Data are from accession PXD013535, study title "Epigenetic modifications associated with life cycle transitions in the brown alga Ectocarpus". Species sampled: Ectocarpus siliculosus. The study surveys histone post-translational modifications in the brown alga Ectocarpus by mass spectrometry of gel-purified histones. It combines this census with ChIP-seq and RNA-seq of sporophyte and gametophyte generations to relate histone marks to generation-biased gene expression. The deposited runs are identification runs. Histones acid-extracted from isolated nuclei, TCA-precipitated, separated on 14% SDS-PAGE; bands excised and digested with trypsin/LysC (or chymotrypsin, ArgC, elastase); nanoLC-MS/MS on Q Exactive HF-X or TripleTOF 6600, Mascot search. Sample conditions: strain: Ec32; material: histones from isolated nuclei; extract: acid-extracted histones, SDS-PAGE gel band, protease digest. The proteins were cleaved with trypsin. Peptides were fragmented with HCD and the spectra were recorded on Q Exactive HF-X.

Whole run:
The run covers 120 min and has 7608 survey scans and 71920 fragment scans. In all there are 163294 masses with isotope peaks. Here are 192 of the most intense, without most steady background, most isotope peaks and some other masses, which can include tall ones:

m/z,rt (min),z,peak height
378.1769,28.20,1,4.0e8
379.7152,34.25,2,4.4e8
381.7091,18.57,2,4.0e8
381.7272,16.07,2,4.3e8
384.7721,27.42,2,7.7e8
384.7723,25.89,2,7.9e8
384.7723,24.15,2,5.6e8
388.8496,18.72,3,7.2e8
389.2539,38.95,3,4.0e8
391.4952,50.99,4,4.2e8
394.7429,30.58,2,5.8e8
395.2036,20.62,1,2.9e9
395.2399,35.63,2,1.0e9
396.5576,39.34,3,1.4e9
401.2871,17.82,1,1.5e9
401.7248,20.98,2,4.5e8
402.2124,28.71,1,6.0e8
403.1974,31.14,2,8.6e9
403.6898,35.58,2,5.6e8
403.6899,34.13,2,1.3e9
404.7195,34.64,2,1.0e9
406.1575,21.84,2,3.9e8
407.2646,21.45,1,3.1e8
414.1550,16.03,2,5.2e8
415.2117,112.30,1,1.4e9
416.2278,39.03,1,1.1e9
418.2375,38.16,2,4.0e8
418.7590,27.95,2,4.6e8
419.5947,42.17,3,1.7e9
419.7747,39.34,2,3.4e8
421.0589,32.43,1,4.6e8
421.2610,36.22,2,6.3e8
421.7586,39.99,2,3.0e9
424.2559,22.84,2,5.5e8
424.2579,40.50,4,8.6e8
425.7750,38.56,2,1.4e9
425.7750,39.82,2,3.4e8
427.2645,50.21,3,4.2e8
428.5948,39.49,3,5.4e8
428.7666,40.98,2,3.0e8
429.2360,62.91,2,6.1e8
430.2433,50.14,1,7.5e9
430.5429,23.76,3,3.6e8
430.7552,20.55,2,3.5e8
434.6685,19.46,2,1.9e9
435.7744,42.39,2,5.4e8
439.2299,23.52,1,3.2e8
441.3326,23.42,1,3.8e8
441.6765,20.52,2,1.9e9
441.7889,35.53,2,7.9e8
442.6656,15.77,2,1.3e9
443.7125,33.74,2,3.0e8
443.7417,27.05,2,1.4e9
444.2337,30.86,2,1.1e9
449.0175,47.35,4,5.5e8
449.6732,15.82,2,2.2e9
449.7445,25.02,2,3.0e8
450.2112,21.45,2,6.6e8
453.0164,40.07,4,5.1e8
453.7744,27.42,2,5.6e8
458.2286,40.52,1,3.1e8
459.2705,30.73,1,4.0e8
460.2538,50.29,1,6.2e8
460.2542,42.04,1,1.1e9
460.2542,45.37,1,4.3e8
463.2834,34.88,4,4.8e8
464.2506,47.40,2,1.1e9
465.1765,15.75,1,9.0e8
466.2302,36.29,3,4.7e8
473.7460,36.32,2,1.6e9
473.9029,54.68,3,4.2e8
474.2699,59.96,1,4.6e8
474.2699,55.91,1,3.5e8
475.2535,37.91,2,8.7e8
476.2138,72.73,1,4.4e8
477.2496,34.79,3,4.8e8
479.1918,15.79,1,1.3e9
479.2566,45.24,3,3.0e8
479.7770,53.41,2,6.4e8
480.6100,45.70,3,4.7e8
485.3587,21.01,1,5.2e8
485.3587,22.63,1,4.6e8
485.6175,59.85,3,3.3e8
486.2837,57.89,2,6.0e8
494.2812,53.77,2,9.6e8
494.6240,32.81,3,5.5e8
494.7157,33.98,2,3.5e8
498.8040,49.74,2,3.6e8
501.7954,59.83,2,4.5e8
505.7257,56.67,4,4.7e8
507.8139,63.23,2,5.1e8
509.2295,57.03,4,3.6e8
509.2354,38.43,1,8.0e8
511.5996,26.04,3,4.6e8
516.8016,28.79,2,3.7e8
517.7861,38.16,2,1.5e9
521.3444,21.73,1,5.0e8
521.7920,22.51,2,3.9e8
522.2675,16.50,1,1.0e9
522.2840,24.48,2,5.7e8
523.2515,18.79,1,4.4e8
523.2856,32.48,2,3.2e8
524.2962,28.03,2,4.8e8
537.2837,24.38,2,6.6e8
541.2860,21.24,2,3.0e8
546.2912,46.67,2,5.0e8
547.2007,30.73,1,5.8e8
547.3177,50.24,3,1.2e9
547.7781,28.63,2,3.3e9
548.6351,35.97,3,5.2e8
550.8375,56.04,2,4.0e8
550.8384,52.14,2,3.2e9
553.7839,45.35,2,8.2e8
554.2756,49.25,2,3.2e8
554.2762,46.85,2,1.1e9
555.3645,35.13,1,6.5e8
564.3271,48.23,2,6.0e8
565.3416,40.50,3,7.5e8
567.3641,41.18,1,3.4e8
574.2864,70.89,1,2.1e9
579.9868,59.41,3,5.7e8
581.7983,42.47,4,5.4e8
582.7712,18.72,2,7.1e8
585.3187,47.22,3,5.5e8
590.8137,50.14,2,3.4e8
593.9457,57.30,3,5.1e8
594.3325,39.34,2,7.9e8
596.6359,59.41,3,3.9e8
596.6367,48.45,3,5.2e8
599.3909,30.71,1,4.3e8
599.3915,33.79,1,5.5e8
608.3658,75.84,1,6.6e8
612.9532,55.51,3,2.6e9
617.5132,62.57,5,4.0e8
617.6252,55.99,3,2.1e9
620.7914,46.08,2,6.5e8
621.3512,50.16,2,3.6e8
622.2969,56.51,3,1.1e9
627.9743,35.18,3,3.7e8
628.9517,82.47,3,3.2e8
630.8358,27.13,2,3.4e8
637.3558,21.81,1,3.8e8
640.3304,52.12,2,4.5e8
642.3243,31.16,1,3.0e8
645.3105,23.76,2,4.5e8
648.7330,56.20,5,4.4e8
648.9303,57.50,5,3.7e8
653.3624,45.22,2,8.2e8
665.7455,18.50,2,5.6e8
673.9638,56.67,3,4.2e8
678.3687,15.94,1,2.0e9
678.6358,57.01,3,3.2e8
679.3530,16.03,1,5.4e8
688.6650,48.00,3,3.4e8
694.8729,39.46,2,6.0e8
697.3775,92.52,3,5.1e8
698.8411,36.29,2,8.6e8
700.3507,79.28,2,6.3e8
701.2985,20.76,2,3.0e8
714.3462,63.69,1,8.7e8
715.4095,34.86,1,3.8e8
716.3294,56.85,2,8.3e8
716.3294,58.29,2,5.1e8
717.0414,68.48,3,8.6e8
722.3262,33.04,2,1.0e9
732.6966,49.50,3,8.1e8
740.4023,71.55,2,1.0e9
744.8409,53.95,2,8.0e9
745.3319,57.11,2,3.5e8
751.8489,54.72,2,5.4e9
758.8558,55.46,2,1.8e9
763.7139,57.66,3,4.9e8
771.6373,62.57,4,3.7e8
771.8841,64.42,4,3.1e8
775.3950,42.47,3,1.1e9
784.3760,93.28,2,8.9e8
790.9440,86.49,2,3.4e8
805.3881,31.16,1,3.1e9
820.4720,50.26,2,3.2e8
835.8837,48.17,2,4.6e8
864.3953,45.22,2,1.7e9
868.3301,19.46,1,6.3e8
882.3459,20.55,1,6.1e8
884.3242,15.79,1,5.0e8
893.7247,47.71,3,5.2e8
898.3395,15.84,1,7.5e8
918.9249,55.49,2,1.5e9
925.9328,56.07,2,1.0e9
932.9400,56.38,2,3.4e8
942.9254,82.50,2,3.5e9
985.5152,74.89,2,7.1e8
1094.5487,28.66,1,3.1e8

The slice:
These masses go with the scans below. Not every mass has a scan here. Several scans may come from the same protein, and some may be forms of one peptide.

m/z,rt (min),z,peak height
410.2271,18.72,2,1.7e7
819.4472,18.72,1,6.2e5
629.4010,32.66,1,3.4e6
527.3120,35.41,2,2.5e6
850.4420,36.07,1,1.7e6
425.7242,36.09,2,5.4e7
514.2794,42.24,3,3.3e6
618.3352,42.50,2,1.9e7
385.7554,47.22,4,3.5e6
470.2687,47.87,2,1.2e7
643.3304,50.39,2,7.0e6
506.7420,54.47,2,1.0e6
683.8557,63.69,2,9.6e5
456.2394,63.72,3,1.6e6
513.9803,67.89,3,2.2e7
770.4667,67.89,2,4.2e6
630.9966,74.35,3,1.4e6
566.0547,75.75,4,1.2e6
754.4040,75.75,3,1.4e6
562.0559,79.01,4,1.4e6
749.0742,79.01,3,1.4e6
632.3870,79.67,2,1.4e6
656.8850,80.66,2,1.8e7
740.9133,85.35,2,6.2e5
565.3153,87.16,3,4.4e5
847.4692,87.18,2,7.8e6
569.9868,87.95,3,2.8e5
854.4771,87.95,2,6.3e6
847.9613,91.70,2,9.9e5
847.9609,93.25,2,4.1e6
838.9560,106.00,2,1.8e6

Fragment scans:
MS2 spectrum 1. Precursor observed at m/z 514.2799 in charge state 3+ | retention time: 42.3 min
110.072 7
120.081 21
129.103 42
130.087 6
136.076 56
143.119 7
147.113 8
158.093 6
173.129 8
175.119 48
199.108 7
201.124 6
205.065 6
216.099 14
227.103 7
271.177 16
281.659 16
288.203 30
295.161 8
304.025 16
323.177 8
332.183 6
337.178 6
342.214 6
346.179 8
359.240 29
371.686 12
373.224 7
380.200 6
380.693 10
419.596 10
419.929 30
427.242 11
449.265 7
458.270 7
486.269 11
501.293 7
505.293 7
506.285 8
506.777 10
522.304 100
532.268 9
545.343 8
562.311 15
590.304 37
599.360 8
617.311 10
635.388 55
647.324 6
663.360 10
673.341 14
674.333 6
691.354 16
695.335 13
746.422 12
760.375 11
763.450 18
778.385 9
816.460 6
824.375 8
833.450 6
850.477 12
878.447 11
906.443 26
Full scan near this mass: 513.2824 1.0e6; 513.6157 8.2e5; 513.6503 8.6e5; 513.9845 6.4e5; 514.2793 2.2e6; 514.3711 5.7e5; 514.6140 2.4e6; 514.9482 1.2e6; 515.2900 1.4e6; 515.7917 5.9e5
Peptide call: VRGGGYTSQIYAIR
Match probability: 99%
Competing matches: none in contention
Source protein: 40S ribosomal protein S16 (Esi_0188_0002, D7FPA4)
Peak identities:
m/z 136.076: Imm-Y
m/z 158.093: y1-NH3
m/z 175.119: y1
m/z 216.099: int SQ
m/z 271.177: y2-NH3
m/z 288.203: y2
m/z 337.178: b7-H2O^2
m/z 342.214: y3-NH3
m/z 346.179: b7^2
m/z 359.240: y3
m/z 380.693: b8-H2O^2
m/z 427.242: b5
m/z 522.304: y4
m/z 562.311: a6
m/z 590.304: b6
m/z 635.388: y5
m/z 663.360: a7
m/z 673.341: b7-H2O
m/z 691.354: b7
m/z 746.422: y6-NH3
m/z 760.375: b8-H2O
m/z 763.450: y6
m/z 778.385: b8
m/z 833.450: y7-NH3
m/z 850.477: y7
m/z 878.447: a9
m/z 906.443: b9

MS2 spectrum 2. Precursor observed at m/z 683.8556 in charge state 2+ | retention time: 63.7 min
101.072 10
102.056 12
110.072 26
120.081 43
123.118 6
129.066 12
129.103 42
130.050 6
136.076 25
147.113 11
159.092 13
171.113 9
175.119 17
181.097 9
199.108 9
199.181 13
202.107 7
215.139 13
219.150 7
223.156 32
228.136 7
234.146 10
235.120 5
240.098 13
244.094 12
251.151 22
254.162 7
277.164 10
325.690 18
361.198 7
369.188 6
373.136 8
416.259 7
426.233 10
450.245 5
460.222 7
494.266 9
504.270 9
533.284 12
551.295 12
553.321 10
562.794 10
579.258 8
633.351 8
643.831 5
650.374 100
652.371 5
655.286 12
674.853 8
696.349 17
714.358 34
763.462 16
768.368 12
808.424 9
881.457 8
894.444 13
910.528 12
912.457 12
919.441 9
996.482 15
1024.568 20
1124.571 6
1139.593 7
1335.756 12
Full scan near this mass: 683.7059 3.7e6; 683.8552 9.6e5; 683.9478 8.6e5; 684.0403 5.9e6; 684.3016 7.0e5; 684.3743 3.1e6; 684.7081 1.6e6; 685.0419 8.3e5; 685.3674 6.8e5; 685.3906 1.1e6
Peptide call: EIKDLLMAYDR
Match probability: 99%
Competing matches: none in contention
Source protein: 40S ribosomal protein S16 (Esi_0188_0002, D7FPA4)
Peak identities:
m/z 102.056: a1
m/z 136.076: Imm-Y
m/z 175.119: y1
m/z 215.139: a2
m/z 562.794: y9^2
m/z 655.286: y5
m/z 674.853: p-H2O^2
m/z 768.368: y6
m/z 881.457: y7
m/z 996.482: y8
m/z 1124.571: y9
Probable second peptide in the scan: HIQATYPTLNFLPHQLR, charge 3, m/z 683.71; its peaks: b2 251.151, y3 416.259, b4 450.245, b5 551.295, y4 553.321, y5 650.374, b6 714.358, y6 763.462, y7 910.528, b8 912.457, y8 1024.568, b10 1139.593, y11 1335.756

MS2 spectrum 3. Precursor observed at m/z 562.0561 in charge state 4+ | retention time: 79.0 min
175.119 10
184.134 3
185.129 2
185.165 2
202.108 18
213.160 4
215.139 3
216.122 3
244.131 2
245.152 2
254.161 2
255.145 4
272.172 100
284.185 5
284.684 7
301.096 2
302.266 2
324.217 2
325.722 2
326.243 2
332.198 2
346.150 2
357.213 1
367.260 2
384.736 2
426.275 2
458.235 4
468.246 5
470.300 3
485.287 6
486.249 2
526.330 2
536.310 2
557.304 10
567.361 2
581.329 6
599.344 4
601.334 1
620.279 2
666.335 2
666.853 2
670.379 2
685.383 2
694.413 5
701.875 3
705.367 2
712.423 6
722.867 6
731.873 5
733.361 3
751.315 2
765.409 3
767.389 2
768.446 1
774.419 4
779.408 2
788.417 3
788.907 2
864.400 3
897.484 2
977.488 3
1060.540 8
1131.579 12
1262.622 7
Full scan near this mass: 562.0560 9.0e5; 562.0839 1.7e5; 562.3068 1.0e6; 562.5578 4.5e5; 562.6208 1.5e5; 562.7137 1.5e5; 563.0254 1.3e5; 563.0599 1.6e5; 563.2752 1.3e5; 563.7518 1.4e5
Peptide call: EIKDLLMAYDRNLLVADPR
Match probability: 99%
Competing matches: none in contention
Source protein: 40S ribosomal protein S16 (Esi_0188_0002, D7FPA4)
Peak identities:
m/z 175.119: y1
m/z 185.165: int LV-CO
m/z 213.160: int LV
m/z 215.139: a2
m/z 244.131: int KD
m/z 254.161: y2-H2O
m/z 255.145: y2-NH3
m/z 272.172: y2
m/z 326.243: int LLV
m/z 357.213: int IKD
m/z 458.235: y4
m/z 468.246: y12^3
m/z 470.300: int IKDL
m/z 486.249: b4
m/z 557.304: y5
m/z 581.329: b5-H2O
m/z 599.344: b5
m/z 666.335: b11-NH3^2
m/z 670.379: y6
m/z 694.413: b6-H2O
m/z 701.875: y12^2
m/z 712.423: b6
m/z 722.867: b12-H2O^2
m/z 731.873: b12^2
m/z 767.389: y13^2
m/z 779.408: b13-H2O^2
m/z 788.417: b13^2
m/z 897.484: b8-NH3
m/z 1060.540: b9-NH3

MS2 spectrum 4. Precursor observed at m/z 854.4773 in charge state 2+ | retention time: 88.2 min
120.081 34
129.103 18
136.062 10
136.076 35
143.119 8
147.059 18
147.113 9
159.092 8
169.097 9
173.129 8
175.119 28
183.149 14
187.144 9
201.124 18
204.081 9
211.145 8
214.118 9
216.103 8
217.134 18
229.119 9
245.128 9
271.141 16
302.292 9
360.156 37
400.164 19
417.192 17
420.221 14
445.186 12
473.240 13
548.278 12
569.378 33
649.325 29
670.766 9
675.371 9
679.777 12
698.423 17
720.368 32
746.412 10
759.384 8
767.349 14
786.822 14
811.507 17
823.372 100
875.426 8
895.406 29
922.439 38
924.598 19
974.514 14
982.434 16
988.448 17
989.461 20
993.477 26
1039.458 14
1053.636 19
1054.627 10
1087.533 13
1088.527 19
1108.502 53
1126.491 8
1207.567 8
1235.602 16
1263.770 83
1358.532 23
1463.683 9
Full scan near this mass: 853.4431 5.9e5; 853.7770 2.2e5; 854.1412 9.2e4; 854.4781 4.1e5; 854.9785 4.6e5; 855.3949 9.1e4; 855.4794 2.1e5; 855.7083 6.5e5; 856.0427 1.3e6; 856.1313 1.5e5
Peptide call: VNGC(pam)PIELLEPAILR
Match probability: 90%
Competing matches: none in contention
Source protein: 40S ribosomal protein S16 (Esi_0188_0002, D7FPA4)
Peak identities:
m/z 175.119: y1
m/z 214.118: b2
m/z 271.141: b3
m/z 417.192: a4
m/z 445.186: b4
m/z 569.378: y5
m/z 698.423: y6
m/z 767.349: b7-NH3
m/z 811.507: y7
m/z 924.598: y8
m/z 1053.636: y9
m/z 1263.770: y11

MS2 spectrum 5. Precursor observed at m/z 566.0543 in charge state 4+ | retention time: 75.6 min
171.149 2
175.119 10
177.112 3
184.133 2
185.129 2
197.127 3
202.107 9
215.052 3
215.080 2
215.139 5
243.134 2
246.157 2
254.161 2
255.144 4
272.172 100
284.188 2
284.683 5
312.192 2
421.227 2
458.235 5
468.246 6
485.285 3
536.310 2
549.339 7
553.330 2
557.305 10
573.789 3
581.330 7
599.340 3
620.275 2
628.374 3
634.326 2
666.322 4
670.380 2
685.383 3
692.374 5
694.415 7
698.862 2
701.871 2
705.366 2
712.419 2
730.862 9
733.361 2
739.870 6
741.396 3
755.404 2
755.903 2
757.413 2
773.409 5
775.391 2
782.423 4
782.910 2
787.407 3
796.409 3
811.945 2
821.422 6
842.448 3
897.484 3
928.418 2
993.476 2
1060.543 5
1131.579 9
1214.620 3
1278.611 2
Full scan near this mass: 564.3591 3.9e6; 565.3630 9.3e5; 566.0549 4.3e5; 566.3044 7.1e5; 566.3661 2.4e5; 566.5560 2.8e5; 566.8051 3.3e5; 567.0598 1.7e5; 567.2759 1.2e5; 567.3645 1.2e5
Compared with scan 3, the neutral mass is about 15.99 Da heavier. Recurring here: that scan's b6, y1, y2, y4, y5, y6, y12^2 and y12^3. Moved by the same mass, divided by the ion's charge: scan 3's b12^2 to 739.870, b13^2 to 796.409, y13^2 to 775.391.
Peptide call: EIKDLLM(ox)AYDRNLLVADPR
Match probability: 99%
Competing matches: none in contention
Source protein: 40S ribosomal protein S16 (Esi_0188_0002, D7FPA4)
Peak identities:
m/z 175.119: y1
m/z 177.112: b3-H2O^2
m/z 215.139: a2
m/z 243.134: b2
m/z 254.161: y2-H2O
m/z 255.144: y2-NH3
m/z 272.172: y2
m/z 421.227: b7-H2O^2
m/z 458.235: y4
m/z 468.246: y12^3
m/z 557.305: y5
m/z 581.330: b5-H2O
m/z 599.340: b5
m/z 670.380: y6
m/z 694.415: b6-H2O
m/z 701.871: y12^2
m/z 712.419: b6
m/z 730.862: b12-H2O^2
m/z 739.870: b12^2
m/z 775.391: y13^2
m/z 787.407: b13-H2O^2
m/z 796.409: b13^2

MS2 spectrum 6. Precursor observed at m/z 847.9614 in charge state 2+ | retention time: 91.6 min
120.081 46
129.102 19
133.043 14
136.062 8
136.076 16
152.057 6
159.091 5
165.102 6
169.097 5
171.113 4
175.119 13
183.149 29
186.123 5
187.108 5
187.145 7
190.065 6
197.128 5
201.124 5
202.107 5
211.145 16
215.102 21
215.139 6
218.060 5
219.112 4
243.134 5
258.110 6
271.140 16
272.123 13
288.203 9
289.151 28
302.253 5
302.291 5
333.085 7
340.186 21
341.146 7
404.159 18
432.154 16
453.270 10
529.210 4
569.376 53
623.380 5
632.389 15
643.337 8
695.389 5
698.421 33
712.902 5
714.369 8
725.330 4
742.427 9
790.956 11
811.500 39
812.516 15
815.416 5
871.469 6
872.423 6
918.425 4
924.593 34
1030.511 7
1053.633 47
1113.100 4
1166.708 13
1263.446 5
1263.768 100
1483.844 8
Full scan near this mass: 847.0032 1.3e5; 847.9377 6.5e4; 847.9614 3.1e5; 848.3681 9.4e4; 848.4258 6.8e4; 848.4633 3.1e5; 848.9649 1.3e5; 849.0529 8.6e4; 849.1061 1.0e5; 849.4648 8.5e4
Against scan 4, the neutral mass is about 13.03 Da lighter. Recurring here: scan 4's y1, y5, y6, y7, y8, y9 and y11. Shifted by that mass: scan 4's b4 to 432.154.
Peptide call: VN(deam)GC(cam)PIELLEPAILR
Match probability: 98%
Competing matches: none in contention
Source protein: 40S ribosomal protein S16 (Esi_0188_0002, D7FPA4)
Peak identities:
m/z 133.043: Imm-C(cam)
m/z 169.097: int PA
m/z 175.119: y1
m/z 183.149: int PI-CO
m/z 187.108: a2
m/z 190.065: int GC(cam)-CO
m/z 211.145: int PI
m/z 215.102: b2
m/z 215.139: int IE-CO
m/z 218.060: int GC(cam)
m/z 243.134: int IE
m/z 272.123: b3
m/z 288.203: y2
m/z 333.085: int N(deam)GC(cam)
m/z 340.186: int PIE
m/z 404.159: a4
m/z 432.154: b4
m/z 453.270: int PIEL
m/z 529.210: b5
m/z 569.376: y5
m/z 623.380: y11-H2O^2
m/z 632.389: y11^2
m/z 698.421: y6
m/z 811.500: y7
m/z 924.593: y8
m/z 1053.633: y9
m/z 1166.708: y10
m/z 1263.768: y11

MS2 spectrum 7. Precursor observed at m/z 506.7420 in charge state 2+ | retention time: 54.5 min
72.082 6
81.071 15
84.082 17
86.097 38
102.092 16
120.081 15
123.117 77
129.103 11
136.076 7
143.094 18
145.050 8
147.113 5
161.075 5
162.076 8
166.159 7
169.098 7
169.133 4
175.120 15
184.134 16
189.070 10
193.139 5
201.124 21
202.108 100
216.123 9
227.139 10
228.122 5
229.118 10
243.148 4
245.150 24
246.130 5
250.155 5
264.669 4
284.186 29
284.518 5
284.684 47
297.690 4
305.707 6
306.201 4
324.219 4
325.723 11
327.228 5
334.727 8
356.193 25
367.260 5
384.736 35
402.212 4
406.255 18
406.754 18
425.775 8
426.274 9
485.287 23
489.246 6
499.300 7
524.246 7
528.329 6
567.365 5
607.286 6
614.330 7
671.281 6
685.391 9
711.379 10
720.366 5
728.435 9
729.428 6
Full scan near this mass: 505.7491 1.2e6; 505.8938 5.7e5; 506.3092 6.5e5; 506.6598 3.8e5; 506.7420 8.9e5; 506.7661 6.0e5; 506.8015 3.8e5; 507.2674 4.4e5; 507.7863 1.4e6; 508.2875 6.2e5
Peptide call: DLLM(ox)AYDR
Match probability: 90%
Competing matches: none in contention
Source protein: 40S ribosomal protein S16 (Esi_0188_0002, D7FPA4)
Peak identities:
m/z 86.097: Imm-L/I
m/z 136.076: Imm-Y
m/z 175.120: y1
m/z 201.124: a2
m/z 229.118: b2
m/z 524.246: y4
m/z 607.286: y5-CH4SO
m/z 671.281: y5
m/z 720.366: y6-CH4SO

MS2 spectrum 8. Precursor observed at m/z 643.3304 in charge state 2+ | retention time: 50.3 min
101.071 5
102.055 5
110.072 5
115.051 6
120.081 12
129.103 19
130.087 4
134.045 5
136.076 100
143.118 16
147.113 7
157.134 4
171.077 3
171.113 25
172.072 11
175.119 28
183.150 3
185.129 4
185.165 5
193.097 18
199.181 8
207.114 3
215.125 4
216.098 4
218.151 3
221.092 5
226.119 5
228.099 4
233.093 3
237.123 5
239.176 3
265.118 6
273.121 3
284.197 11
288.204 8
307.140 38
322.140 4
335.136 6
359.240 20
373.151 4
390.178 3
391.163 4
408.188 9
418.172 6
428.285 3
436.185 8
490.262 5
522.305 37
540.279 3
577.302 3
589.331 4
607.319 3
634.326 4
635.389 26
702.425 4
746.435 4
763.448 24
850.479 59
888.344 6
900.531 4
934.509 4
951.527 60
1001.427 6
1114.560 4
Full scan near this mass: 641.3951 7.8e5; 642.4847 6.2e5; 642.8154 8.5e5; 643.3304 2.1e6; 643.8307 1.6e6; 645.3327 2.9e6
Compared with scan 1, this peptide measures about 255.17 Da lighter. Recurring here: scan 1's y1, y2, y3, y4, y5, y6 and y7. Moved by the same mass: that scan's b5 to 172.072 (b3 here), b6 to 335.136 (b4 here), b7 to 436.185 (b5 here).
Peptide call: GGGYTSQIYAIR
Match probability: 99%
Competing matches: none in contention
Source protein: 40S ribosomal protein S16 (Esi_0188_0002, D7FPA4)
Peak identities:
m/z 101.071: Imm-Q
m/z 115.051: b2
m/z 136.076: Imm-Y
m/z 157.134: int AI-CO
m/z 172.072: b3
m/z 175.119: y1
m/z 185.129: int AI
m/z 193.097: int GY-CO
m/z 216.098: int SQ
m/z 221.092: int GY
m/z 237.123: int YT-CO
m/z 265.118: int YT
m/z 288.204: y2
m/z 307.140: a4
m/z 322.140: int GYT
m/z 335.136: b4
m/z 359.240: y3
m/z 408.188: a5
m/z 418.172: b5-H2O
m/z 436.185: b5
m/z 522.305: y4
m/z 577.302: y10-H2O^2
m/z 634.326: p-H2O^2
m/z 635.389: y5
m/z 763.448: y6
m/z 850.479: y7
m/z 934.509: y8-NH3
m/z 951.527: y8

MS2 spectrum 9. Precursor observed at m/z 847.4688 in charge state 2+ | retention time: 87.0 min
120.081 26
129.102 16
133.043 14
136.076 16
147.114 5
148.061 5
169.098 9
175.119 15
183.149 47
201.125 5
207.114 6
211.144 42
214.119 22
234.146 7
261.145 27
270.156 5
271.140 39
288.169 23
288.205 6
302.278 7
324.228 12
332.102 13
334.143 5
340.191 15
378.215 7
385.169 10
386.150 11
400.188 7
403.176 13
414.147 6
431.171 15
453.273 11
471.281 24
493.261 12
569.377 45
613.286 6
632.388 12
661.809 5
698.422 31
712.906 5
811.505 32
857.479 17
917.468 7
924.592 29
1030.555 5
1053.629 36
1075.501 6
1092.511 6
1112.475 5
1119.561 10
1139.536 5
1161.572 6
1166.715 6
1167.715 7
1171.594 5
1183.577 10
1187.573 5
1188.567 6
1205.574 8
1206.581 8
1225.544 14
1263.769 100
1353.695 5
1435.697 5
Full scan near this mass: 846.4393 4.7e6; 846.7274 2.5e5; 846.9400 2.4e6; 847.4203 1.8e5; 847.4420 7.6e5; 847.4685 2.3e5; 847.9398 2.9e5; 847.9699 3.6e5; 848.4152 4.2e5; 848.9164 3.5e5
Relative to scan 6, the neutral mass is about 0.99 Da lighter. Recurring here: that scan's y5, y6, y7, y8, y9, y10, y11 and y11^2. Shifted by that mass: that scan's b2 to 214.119, b3 to 271.140, b4 to 431.171.
Peptide call: VNGC(cam)PIELLEPAILR
Match probability: 99%
Competing matches: none in contention
Source protein: 40S ribosomal protein S16 (Esi_0188_0002, D7FPA4)
Peak identities:
m/z 133.043: Imm-C(cam)
m/z 169.098: int PA
m/z 175.119: y1
m/z 183.149: int PI-CO
m/z 211.144: int PI
m/z 214.119: b2
m/z 271.140: b3
m/z 288.205: y2
m/z 332.102: int NGC(cam)
m/z 403.176: a4
m/z 414.147: b4-NH3
m/z 431.171: b4
m/z 453.273: int PIEL
m/z 569.377: y5
m/z 632.388: y11^2
m/z 698.422: y6
m/z 811.505: y7
m/z 924.592: y8
m/z 1053.629: y9
m/z 1166.715: y10
m/z 1167.715: y10 13C
m/z 1263.769: y11

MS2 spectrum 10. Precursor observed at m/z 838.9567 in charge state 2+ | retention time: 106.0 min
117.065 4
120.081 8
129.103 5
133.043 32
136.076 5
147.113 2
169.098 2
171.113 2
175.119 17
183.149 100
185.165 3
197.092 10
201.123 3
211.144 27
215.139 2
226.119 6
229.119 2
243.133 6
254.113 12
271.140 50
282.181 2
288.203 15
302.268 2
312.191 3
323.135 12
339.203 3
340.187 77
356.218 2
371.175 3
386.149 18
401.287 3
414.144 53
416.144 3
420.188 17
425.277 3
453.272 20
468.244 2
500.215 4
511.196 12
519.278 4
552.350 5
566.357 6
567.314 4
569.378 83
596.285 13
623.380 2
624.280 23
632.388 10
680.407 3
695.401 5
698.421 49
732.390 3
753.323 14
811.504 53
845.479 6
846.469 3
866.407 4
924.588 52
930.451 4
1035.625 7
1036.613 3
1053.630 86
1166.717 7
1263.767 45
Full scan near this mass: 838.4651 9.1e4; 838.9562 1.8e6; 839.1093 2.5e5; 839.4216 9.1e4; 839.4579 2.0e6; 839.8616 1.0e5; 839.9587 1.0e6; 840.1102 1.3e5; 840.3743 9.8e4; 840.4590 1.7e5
Relative to scan 9, the neutral mass is about 17.02 Da lighter. Recurring here: scan 9's y5, y6, y7, y8, y9, y10, y11 and y11^2. Shifted by that mass: that scan's b2 to 197.092, b3 to 254.113, b4 to 414.144.
Peptide call: VN(-nh3)GC(cam)PIELLEPAILR
Match probability: 70%
Competing matches: none of these [30%]
Source protein: 40S ribosomal protein S16 (Esi_0188_0002, D7FPA4), if the peptide is right
Peak identities:
m/z 133.043: Imm-C(cam)
m/z 169.098: a2
m/z 175.119: y1
m/z 183.149: int PI-CO
m/z 197.092: b2
m/z 211.144: int PI
m/z 215.139: int IE-CO
m/z 226.119: a3
m/z 243.133: int IE
m/z 254.113: b3
m/z 282.181: int PAI
m/z 288.203: y2
m/z 340.187: int PIE
m/z 356.218: int IEL
m/z 371.175: int C(cam)PI
m/z 386.149: a4
m/z 401.287: y3
m/z 414.144: b4
m/z 453.272: int PIEL
m/z 500.215: int C(cam)PIE
m/z 511.196: b5
m/z 552.350: y5-NH3
m/z 566.357: int PIELL
m/z 569.378: y5
m/z 596.285: a6
m/z 623.380: y11-H2O^2
m/z 624.280: b6
m/z 632.388: y11^2
m/z 680.407: y6-H2O
m/z 695.401: int PIELLE
m/z 698.421: y6
m/z 753.323: b7
m/z 811.504: y7
m/z 866.407: b8
m/z 924.588: y8
m/z 1035.625: y9-H2O
m/z 1036.613: y9-NH3
m/z 1053.630: y9
m/z 1166.717: y10
m/z 1263.767: y11

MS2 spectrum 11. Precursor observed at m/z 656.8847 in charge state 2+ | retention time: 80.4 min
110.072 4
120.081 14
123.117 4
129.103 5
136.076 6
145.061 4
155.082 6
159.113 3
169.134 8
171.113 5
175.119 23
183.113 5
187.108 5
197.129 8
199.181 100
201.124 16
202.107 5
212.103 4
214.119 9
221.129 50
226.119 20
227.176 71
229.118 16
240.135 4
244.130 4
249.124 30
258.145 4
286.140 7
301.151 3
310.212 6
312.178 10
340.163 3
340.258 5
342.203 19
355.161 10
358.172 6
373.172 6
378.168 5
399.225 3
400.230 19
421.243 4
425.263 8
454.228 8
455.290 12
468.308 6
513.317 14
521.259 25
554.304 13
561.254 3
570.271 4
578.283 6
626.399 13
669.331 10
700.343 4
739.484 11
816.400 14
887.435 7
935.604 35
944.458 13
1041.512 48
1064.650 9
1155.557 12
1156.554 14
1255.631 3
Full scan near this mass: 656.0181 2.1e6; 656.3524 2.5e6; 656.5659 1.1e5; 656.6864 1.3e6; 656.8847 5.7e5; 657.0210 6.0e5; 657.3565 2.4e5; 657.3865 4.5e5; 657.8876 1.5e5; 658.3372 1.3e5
Peptide call: TFEPVLLLGPAR
Match probability: 99%
Competing matches: none in contention
Source protein: 40S ribosomal protein S16 (Esi_0188_0002, D7FPA4)
Peak identities:
m/z 120.081: Imm-F
m/z 175.119: y1
m/z 221.129: a2
m/z 226.119: int GPA
m/z 249.124: b2
m/z 310.212: int PVL
m/z 378.168: b3
m/z 400.230: y4
m/z 468.308: y9^2
m/z 513.317: y5
m/z 626.399: y6
m/z 739.484: y7
m/z 935.604: y9
m/z 1064.650: y10
Probable second peptide in the scan: LLLDIGSVNPGAFDEIHR, charge 3, m/z 656.02; its peaks: b2 227.176, y2 312.178, b3 340.258, y3 425.263, b4 455.290, y4 554.304, y5 669.331, y6 816.400, y7 887.435, y8 944.458, y9 1041.512, y10 1155.557

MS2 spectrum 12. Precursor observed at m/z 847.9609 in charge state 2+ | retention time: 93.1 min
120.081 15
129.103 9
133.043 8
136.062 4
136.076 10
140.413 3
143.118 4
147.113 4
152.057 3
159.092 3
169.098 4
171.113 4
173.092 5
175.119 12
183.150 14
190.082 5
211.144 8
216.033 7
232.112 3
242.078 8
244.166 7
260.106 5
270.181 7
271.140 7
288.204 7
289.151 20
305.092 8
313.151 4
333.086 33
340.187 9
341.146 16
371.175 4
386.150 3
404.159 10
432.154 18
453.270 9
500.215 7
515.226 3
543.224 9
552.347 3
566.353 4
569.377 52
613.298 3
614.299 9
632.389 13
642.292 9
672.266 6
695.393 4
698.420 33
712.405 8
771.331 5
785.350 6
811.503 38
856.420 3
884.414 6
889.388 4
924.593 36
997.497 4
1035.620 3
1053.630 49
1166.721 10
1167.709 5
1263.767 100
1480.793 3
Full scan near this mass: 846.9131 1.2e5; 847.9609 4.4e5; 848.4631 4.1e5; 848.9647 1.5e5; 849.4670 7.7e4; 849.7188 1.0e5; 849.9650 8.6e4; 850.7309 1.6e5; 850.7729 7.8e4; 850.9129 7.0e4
The same precursor as scan 6, but 2 min later. Shared peaks include scan 6's y5, y6, y7, y8, y9, y10, y11 and y11^2.
Peptide call: VN(deam)GC(cam)PIELLEPAILR
Match probability: 98%
Competing matches: none in contention
Source protein: 40S ribosomal protein S16 (Esi_0188_0002, D7FPA4)
Peak identities:
m/z 133.043: Imm-C(cam)
m/z 169.098: int PA
m/z 175.119: y1
m/z 183.150: int PI-CO
m/z 211.144: int PI
m/z 288.204: y2
m/z 333.086: int N(deam)GC(cam)
m/z 340.187: int PIE
m/z 371.175: int C(cam)PI
m/z 404.159: a4
m/z 432.154: b4
m/z 453.270: int PIEL
m/z 500.215: int C(cam)PIE
m/z 552.347: y5-NH3
m/z 566.353: int PIELL
m/z 569.377: y5
m/z 614.299: a6
m/z 632.389: y11^2
m/z 642.292: b6
m/z 695.393: int PIELLE
m/z 698.420: y6
m/z 712.405: y12^2
m/z 771.331: b7
m/z 811.503: y7
m/z 856.420: a8
m/z 884.414: b8
m/z 924.593: y8
m/z 997.497: b9
m/z 1035.620: y9-H2O
m/z 1053.630: y9
m/z 1166.721: y10
m/z 1263.767: y11

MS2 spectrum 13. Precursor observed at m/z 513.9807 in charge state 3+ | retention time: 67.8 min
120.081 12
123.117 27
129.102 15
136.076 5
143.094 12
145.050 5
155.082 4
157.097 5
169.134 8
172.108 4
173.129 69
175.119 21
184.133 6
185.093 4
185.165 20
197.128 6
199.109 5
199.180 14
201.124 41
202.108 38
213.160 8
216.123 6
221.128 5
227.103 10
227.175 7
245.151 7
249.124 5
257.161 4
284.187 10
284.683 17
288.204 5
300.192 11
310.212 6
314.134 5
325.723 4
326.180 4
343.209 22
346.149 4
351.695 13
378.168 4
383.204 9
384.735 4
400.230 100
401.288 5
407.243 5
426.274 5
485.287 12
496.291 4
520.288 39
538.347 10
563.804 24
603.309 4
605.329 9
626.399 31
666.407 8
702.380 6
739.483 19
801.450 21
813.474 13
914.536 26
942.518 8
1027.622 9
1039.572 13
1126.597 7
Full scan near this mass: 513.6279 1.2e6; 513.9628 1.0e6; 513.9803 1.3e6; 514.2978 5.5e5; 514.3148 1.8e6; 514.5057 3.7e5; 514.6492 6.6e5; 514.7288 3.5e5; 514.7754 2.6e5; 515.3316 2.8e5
Relative to scan 11, this peptide measures about 227.17 Da heavier. The peaks in common include that scan's y1, y4, y6 and y7. Shifted by that mass: that scan's b3 to 605.329 (b5 here).
Peptide call: VKTFEPVLLLGPAR
Match probability: 99%
Competing matches: none in contention
Source protein: 40S ribosomal protein S16 (Esi_0188_0002, D7FPA4)
Peak identities:
m/z 120.081: Imm-F
m/z 172.108: y3^2
m/z 175.119: y1
m/z 257.161: y5^2
m/z 310.212: int PVL
m/z 326.180: y3-NH3
m/z 343.209: y3
m/z 351.695: b6^2
m/z 378.168: int TFE
m/z 383.204: y4-NH3
m/z 400.230: y4
m/z 496.291: y5-NH3
m/z 605.329: b5
m/z 626.399: y6
m/z 702.380: b6
m/z 739.483: y7
m/z 801.450: b7
m/z 914.536: b8
m/z 1027.622: b9

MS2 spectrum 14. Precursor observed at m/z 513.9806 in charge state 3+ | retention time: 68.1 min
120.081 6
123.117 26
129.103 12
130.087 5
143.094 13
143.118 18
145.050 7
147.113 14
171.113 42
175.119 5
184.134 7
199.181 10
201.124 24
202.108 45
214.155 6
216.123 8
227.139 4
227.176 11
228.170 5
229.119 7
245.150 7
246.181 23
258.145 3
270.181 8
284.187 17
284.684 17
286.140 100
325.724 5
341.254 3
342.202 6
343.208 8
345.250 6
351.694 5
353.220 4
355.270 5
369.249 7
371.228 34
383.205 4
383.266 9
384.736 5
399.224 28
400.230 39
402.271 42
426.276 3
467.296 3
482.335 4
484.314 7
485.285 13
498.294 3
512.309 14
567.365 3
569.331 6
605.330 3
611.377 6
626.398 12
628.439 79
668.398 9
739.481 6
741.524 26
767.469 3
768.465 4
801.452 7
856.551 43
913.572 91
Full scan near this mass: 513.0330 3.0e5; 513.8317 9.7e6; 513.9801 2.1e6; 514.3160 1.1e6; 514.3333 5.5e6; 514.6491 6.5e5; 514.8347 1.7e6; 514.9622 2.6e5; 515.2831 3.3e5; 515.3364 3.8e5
The same precursor as scan 13 and at about the same time. Recurring here: scan 13's b5, b6^2, b7, y1, y3, y4, y6 and y7.
Peptide call: VKTFEPVLLLGPAR
Match probability: 90%
Competing matches: none in contention
Source protein: 40S ribosomal protein S16 (Esi_0188_0002, D7FPA4)
Peak identities:
m/z 120.081: Imm-F
m/z 175.119: y1
m/z 228.170: b2
m/z 343.208: y3
m/z 351.694: b6^2
m/z 383.205: y4-NH3
m/z 400.230: y4
m/z 605.330: b5
m/z 626.398: y6
m/z 739.481: y7
m/z 801.452: b7

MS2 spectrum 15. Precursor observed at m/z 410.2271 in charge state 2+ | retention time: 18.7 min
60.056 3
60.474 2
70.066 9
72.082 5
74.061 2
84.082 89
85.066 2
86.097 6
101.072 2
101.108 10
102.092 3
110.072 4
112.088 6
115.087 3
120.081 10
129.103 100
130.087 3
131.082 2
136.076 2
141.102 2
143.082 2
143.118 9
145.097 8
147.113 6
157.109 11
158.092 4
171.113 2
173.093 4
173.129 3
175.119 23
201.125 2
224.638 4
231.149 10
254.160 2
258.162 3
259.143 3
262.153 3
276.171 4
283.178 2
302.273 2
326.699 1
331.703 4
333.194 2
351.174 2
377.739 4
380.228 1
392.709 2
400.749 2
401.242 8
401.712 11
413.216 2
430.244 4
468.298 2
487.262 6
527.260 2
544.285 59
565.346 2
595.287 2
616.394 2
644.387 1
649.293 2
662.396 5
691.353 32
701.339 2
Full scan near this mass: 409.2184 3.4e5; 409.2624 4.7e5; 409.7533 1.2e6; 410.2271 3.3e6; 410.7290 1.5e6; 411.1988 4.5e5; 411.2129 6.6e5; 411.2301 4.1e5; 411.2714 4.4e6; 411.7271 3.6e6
Peptide call: KFGGPSAR
Match probability: 99%
Competing matches: none in contention
Source protein: 40S ribosomal protein S16 (Esi_0188_0002, D7FPA4)
Peak identities:
m/z 70.066: Imm-P
m/z 84.082: Imm-K-NH3
m/z 101.108: a1
m/z 112.088: Imm-R-NH3
m/z 120.081: Imm-F
m/z 157.109: y1-H2O
m/z 158.092: y1-NH3
m/z 175.119: y1
m/z 258.162: b2-H2O
m/z 259.143: b2-NH3
m/z 276.171: b2
m/z 333.194: b3
m/z 401.712: p-NH3^2
m/z 413.216: y4-NH3
m/z 430.244: y4
m/z 487.262: b5
m/z 527.260: y6-NH3
m/z 544.285: y6
m/z 691.353: y7

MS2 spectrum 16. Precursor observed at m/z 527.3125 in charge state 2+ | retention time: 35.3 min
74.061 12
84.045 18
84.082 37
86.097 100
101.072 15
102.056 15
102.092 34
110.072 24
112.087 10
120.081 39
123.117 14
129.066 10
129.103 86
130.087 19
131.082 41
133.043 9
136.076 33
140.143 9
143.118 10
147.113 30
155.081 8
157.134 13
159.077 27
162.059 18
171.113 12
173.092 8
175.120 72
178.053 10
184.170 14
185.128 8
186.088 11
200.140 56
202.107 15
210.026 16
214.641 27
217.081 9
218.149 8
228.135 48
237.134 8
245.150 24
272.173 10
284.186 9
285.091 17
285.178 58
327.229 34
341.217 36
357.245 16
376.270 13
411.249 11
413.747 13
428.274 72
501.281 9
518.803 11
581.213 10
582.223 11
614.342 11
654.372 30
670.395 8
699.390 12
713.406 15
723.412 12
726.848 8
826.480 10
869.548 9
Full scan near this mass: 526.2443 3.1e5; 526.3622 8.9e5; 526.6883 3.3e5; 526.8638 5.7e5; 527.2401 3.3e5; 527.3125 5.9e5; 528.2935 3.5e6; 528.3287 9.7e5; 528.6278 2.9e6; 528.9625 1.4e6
Peptide call: NLLVADPRR
Match probability: 99%
Competing matches: none in contention
Source protein: 40S ribosomal protein S16 (Esi_0188_0002, D7FPA4)
Peak identities:
m/z 86.097: Imm-L/I
m/z 112.087: Imm-R-NH3
m/z 175.120: y1
m/z 200.140: a2
m/z 228.135: b2
m/z 341.217: b3
m/z 411.249: y3-NH3
m/z 413.747: y7^2
m/z 428.274: y3
m/z 518.803: p-NH3^2
m/z 614.342: y5
m/z 713.406: y6
m/z 723.412: b7
m/z 826.480: y7

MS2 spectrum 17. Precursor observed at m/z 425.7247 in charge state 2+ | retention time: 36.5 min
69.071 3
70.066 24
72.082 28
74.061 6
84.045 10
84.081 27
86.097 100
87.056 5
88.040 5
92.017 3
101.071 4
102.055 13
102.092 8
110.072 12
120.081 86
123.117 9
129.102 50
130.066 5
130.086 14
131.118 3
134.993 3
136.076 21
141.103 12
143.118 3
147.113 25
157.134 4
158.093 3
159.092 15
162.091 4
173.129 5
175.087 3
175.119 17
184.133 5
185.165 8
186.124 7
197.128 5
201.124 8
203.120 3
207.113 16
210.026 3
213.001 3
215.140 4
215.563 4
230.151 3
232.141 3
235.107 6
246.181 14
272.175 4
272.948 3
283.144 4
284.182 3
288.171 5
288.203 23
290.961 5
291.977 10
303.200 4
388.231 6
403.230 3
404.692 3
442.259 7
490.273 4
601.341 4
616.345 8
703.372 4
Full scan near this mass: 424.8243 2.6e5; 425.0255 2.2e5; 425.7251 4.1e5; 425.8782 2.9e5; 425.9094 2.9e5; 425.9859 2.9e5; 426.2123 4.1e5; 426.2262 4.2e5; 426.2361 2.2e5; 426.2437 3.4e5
Peptide call: FSNVDIR
Match probability: 95%
Competing matches: none in contention
Source protein: 40S ribosomal protein S16 (Esi_0188_0002, D7FPA4)
Peak identities:
m/z 72.082: Imm-V
m/z 86.097: Imm-L/I
m/z 87.056: Imm-N
m/z 88.040: Imm-D
m/z 120.081: Imm-F
m/z 158.093: y1-NH3
m/z 175.119: y1
m/z 207.113: a2
m/z 235.107: b2
m/z 288.203: y2
m/z 403.230: y3
m/z 616.345: y5
m/z 703.372: y6

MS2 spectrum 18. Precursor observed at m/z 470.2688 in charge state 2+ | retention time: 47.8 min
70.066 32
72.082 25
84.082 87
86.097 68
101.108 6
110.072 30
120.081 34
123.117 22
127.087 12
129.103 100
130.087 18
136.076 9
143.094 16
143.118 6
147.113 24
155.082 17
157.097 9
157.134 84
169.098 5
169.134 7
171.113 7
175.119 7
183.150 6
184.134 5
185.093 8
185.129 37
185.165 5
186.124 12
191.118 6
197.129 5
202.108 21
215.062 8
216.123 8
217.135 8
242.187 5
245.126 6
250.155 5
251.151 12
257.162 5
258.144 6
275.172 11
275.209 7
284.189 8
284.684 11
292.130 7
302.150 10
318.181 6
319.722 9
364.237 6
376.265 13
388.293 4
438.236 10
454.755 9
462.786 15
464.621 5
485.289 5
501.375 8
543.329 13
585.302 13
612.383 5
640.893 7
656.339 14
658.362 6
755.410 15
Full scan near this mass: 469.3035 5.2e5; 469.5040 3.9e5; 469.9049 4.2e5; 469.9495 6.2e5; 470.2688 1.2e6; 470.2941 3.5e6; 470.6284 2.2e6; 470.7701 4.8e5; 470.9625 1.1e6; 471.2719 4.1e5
Peptide call: AIVAFYQK
Match probability: 99%
Competing matches: none in contention
Source protein: 40S ribosomal protein S16 (Esi_0188_0002, D7FPA4)
Peak identities:
m/z 72.082: Imm-V
m/z 84.082: Imm-K-NH3
m/z 86.097: Imm-L/I
m/z 101.108: Imm-K
m/z 120.081: Imm-F
m/z 129.103: y1-H2O
m/z 130.087: y1-NH3
m/z 136.076: Imm-Y
m/z 147.113: y1
m/z 157.134: a2
m/z 185.129: b2
m/z 257.162: y2-H2O
m/z 258.144: y2-NH3
m/z 275.172: y2
m/z 318.181: int VAF
m/z 438.236: y3
m/z 585.302: y4
m/z 656.339: y5
m/z 755.410: y6
Probable second peptide in the scan: KGPFIDLHLLKK, charge 3, m/z 470.29; its peaks: b2 186.124, y2 275.209, y3 388.293, y4 501.375, b5 543.329, b6 658.362

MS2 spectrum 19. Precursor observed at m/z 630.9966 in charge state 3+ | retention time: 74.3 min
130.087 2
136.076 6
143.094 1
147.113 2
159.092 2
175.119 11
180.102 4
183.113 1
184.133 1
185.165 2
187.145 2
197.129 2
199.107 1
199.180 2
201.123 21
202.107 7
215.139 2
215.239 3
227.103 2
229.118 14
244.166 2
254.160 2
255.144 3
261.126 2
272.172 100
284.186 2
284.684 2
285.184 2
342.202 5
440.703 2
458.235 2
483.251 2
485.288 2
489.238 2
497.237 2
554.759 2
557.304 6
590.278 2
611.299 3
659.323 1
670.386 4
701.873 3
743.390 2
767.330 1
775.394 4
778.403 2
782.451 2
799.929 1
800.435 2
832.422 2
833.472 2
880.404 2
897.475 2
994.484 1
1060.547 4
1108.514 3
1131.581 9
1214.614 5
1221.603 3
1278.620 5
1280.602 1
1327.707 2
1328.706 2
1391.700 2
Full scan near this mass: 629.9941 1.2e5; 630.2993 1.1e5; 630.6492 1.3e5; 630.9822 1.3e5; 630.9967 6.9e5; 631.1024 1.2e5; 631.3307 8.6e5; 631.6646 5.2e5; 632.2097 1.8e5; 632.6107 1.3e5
Compared with scan 5, the neutral mass is about 370.22 Da lighter. Shared peaks include scan 5's y1, y2, y4, y5, y6, y12^2 and y13^2. Shifted by that mass, divided by the ion's charge: that scan's b5 to 229.118 (b2 here), b6 to 342.202 (b3 here), b12^2 to 554.759 (b9^2 here), b13^2 to 611.299 (b10^2 here).
Peptide call: DLLM(ox)AYDRNLLVADPR
Match probability: 99%
Competing matches: none in contention
Source protein: 40S ribosomal protein S16 (Esi_0188_0002, D7FPA4)
Peak identities:
m/z 136.076: Imm-Y
m/z 175.119: y1
m/z 201.123: a2
m/z 229.118: b2
m/z 254.160: y2-H2O
m/z 255.144: y2-NH3
m/z 261.126: int LM(ox)
m/z 272.172: y2
m/z 342.202: b3
m/z 458.235: y4
m/z 489.238: b4
m/z 554.759: b9^2
m/z 557.304: y5
m/z 611.299: b10^2
m/z 659.323: b11-NH3^2
m/z 670.386: y6
m/z 701.873: y12^2
m/z 743.390: y13-CH4SO^2
m/z 775.394: y13^2
m/z 1108.514: b9
m/z 1221.603: b10

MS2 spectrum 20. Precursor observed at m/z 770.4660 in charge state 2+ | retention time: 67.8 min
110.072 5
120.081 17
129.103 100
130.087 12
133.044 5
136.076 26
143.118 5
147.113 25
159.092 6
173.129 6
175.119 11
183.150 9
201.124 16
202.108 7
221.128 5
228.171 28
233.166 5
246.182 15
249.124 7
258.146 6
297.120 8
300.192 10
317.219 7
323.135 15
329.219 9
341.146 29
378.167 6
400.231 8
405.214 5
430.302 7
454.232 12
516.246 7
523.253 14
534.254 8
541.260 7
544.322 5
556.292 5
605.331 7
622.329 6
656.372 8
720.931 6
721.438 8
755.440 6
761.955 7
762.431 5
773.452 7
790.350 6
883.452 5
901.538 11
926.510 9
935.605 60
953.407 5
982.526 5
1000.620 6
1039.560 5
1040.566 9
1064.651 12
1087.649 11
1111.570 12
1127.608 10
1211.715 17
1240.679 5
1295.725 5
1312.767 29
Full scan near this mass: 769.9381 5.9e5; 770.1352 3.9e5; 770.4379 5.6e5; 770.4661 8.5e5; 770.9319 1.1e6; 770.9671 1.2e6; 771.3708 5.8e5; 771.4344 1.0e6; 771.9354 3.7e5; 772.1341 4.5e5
The same neutral mass as scan 14, in a different charge state and at about the same time. The peaks in common include scan 14's b2, b5, y1 and y4.
Peptide call: VKTFEPVLLLGPAR
Match probability: 99%
Competing matches: none in contention
Source protein: 40S ribosomal protein S16 (Esi_0188_0002, D7FPA4)
Peak identities:
m/z 120.081: Imm-F
m/z 175.119: y1
m/z 228.171: b2
m/z 329.219: b3
m/z 378.167: int TFE
m/z 400.231: y4
m/z 605.331: b5
m/z 720.931: y13^2
m/z 721.438: y13^2 13C
m/z 761.955: p-NH3^2
m/z 935.605: y9
m/z 1064.651: y10
m/z 1211.715: y11
m/z 1312.767: y12

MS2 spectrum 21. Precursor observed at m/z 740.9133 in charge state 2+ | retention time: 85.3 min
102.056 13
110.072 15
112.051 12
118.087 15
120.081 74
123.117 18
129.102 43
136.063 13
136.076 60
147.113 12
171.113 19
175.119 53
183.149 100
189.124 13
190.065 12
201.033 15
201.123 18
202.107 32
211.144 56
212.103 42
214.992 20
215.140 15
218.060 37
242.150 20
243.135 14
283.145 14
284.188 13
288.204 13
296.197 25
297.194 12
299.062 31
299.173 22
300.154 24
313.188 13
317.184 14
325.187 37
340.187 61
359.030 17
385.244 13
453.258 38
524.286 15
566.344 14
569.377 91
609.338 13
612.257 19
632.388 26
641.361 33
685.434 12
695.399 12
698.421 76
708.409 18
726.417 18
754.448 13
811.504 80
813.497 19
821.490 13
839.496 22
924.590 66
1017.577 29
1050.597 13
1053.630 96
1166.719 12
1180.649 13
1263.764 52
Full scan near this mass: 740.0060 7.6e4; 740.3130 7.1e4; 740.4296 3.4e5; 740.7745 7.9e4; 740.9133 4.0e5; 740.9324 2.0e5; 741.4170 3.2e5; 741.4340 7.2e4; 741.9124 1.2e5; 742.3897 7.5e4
Against scan 9, the neutral mass is about 213.11 Da lighter. The peaks in common include scan 9's y5, y6, y7, y8, y9, y10, y11 and y11^2. Moved by the same mass: that scan's b4 to 218.060 (b2 here).
Peptide call: GC(cam)PIELLEPAILR
Match probability: 99%
Competing matches: none in contention
Source protein: 40S ribosomal protein S16 (Esi_0188_0002, D7FPA4)
Peak identities:
m/z 102.056: Imm-E
m/z 175.119: y1
m/z 190.065: a2
m/z 218.060: b2
m/z 288.204: y2
m/z 340.187: int PIE
m/z 569.377: y5
m/z 632.388: y11^2
m/z 695.399: int PIELLE
m/z 698.421: y6
m/z 811.504: y7
m/z 924.590: y8
m/z 1053.630: y9
m/z 1166.719: y10
m/z 1263.764: y11

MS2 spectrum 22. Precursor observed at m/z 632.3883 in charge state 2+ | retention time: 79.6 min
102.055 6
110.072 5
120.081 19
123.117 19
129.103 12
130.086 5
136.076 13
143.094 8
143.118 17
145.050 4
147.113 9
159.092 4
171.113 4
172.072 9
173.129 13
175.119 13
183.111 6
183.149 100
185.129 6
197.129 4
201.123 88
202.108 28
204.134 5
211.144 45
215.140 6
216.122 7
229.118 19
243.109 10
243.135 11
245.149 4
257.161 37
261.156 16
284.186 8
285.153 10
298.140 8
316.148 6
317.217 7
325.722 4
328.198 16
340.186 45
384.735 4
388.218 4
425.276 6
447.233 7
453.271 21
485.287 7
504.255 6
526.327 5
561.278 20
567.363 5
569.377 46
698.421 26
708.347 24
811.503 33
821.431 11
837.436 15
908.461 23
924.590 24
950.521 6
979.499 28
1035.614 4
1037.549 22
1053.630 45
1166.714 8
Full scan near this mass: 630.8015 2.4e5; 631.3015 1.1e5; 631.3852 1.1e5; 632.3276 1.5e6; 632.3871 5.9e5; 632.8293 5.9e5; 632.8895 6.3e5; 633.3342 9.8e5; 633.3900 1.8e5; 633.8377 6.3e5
Against scan 21, this peptide measures about 217.05 Da lighter. The peaks in common include scan 21's y1, y5, y6, y7, y8, y9 and y10.
Peptide call: PIELLEPAILR
Match probability: 99%
Competing matches: none in contention
Source protein: 40S ribosomal protein S16 (Esi_0188_0002, D7FPA4)
Peak identities:
m/z 102.055: Imm-E
m/z 175.119: y1
m/z 183.149: a2
m/z 211.144: b2
m/z 298.140: int EPA
m/z 340.186: b3
m/z 425.276: a4
m/z 453.271: b4
m/z 569.377: y5
m/z 698.421: y6
m/z 811.503: y7
m/z 924.590: y8
m/z 1035.614: y9-H2O
m/z 1053.630: y9
m/z 1166.714: y10

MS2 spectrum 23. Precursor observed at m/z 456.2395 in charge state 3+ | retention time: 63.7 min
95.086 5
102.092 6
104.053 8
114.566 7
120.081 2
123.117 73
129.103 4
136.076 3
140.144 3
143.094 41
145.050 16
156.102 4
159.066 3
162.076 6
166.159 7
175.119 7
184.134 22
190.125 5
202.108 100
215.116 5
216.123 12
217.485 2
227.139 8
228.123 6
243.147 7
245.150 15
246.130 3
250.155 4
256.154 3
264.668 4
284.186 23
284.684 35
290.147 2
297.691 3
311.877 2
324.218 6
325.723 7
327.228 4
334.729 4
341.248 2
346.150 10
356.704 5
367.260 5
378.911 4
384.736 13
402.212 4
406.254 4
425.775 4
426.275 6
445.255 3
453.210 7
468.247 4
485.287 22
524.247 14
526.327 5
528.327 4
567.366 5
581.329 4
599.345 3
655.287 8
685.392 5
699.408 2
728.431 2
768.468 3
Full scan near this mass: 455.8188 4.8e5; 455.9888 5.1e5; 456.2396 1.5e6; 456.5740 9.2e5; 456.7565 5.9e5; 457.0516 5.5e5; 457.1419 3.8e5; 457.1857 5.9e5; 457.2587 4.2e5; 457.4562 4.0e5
Peptide call: EIKDLLMAYDR
Match probability: 90%
Competing matches: none in contention
Source protein: 40S ribosomal protein S16 (Esi_0188_0002, D7FPA4)
Peak identities:
m/z 104.053: Imm-M
m/z 136.076: Imm-Y
m/z 175.119: y1
m/z 290.147: y2
m/z 453.210: y3
m/z 468.247: b4-H2O
m/z 524.247: y4
m/z 581.329: b5-H2O
m/z 599.345: b5
m/z 655.287: y5

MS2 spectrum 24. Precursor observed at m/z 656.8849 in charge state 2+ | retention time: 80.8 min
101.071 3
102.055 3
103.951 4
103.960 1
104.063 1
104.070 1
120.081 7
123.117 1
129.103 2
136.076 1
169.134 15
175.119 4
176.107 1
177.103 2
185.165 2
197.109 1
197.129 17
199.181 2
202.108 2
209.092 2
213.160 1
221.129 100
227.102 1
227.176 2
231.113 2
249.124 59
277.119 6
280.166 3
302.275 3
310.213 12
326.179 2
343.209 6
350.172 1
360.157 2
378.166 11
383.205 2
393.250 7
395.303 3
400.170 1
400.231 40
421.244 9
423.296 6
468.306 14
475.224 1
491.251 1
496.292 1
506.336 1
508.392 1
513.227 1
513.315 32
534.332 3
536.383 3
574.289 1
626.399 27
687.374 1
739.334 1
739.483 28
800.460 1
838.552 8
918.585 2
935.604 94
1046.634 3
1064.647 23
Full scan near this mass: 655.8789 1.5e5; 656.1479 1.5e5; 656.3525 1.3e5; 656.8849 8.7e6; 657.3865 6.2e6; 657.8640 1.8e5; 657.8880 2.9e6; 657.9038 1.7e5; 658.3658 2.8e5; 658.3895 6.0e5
The same precursor as scan 11 and at about the same time. Recurring here: scan 11's y1, y4, y5, y6, y7, y9, y9^2 and y10.
Peptide call: TFEPVLLLGPAR
Match probability: 99%
Competing matches: none in contention
Source protein: 40S ribosomal protein S16 (Esi_0188_0002, D7FPA4)
Peak identities:
m/z 102.055: Imm-E
m/z 120.081: Imm-F
m/z 169.134: int PV-CO
m/z 175.119: y1
m/z 185.165: int VL-CO
m/z 197.129: int PV
m/z 199.181: int LL-CO
m/z 209.092: int EP-H2O
m/z 213.160: int VL
m/z 221.129: a2
m/z 227.102: int EP
m/z 227.176: int LL
m/z 231.113: b2-H2O
m/z 249.124: b2
m/z 277.119: int FE
m/z 310.213: int PVL
m/z 326.179: y3-NH3
m/z 343.209: y3
m/z 350.172: a3
m/z 360.157: b3-H2O
m/z 378.166: b3
m/z 383.205: y4-NH3
m/z 400.231: y4
m/z 423.296: int PVLL
m/z 468.306: y9^2
m/z 475.224: b4
m/z 496.292: y5-NH3
m/z 513.315: y5
m/z 536.383: int PVLLL
m/z 574.289: b5
m/z 626.399: y6
m/z 687.374: b6
m/z 739.483: y7
m/z 800.460: b7
m/z 838.552: y8
m/z 918.585: y9-NH3
m/z 935.604: y9
m/z 1046.634: y10-H2O
m/z 1064.647: y10

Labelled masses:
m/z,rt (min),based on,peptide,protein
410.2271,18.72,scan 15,KFGGPSAR,40S ribosomal protein S16 (D7FPA4)
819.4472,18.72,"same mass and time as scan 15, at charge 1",KFGGPSAR,40S ribosomal protein S16 (D7FPA4)
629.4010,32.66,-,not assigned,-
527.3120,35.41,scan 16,NLLVADPRR,40S ribosomal protein S16 (D7FPA4)
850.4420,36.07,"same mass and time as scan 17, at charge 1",FSNVDIR,40S ribosomal protein S16 (D7FPA4)
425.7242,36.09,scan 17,FSNVDIR,40S ribosomal protein S16 (D7FPA4)
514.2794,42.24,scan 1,VRGGGYTSQIYAIR,40S ribosomal protein S16 (D7FPA4)
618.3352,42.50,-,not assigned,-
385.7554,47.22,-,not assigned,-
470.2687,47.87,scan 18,AIVAFYQK,40S ribosomal protein S16 (D7FPA4)
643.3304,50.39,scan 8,GGGYTSQIYAIR,40S ribosomal protein S16 (D7FPA4)
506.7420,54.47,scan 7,DLLM(ox)AYDR,40S ribosomal protein S16 (D7FPA4)
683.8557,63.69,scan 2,EIKDLLMAYDR,40S ribosomal protein S16 (D7FPA4)
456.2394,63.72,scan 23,EIKDLLMAYDR,40S ribosomal protein S16 (D7FPA4)
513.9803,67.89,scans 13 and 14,VKTFEPVLLLGPAR,40S ribosomal protein S16 (D7FPA4)
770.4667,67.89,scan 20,VKTFEPVLLLGPAR,40S ribosomal protein S16 (D7FPA4)
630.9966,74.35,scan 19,DLLM(ox)AYDRNLLVADPR,40S ribosomal protein S16 (D7FPA4)
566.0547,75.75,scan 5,EIKDLLM(ox)AYDRNLLVADPR,40S ribosomal protein S16 (D7FPA4)
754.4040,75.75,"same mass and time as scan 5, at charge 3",EIKDLLM(ox)AYDRNLLVADPR,40S ribosomal protein S16 (D7FPA4)
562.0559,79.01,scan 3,EIKDLLMAYDRNLLVADPR,40S ribosomal protein S16 (D7FPA4)
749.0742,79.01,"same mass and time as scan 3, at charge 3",EIKDLLMAYDRNLLVADPR,40S ribosomal protein S16 (D7FPA4)
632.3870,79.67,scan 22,PIELLEPAILR,40S ribosomal protein S16 (D7FPA4)
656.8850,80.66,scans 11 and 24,TFEPVLLLGPAR,40S ribosomal protein S16 (D7FPA4)
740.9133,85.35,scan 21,GC(cam)PIELLEPAILR,40S ribosomal protein S16 (D7FPA4)
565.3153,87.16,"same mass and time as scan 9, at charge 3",VNGC(cam)PIELLEPAILR,40S ribosomal protein S16 (D7FPA4)
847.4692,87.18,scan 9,VNGC(cam)PIELLEPAILR,40S ribosomal protein S16 (D7FPA4)
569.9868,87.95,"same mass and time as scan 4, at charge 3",VNGC(pam)PIELLEPAILR,40S ribosomal protein S16 (D7FPA4)
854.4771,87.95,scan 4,VNGC(pam)PIELLEPAILR,40S ribosomal protein S16 (D7FPA4)
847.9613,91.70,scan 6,VN(deam)GC(cam)PIELLEPAILR,40S ribosomal protein S16 (D7FPA4)
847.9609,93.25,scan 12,VN(deam)GC(cam)PIELLEPAILR,40S ribosomal protein S16 (D7FPA4)
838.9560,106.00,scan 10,VN(-nh3)GC(cam)PIELLEPAILR (uncertain),"40S ribosomal protein S16 (D7FPA4), if the peptide is right"

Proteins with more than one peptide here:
- Scans 1, 2, 3, 4, 5, 6, 7, 8, 9, 11, 12, 13, 14, 15, 16, 17, 18, 19, 20, 21, 22, 23 and 24: 15 peptides of 40S ribosomal protein S16 (Esi_0188_0002, D7FPA4). These scans cover residues 34-69, 72-85, 91-98, 107-126 and 131-138 of its 146 residues. Scan 10 may belong here too.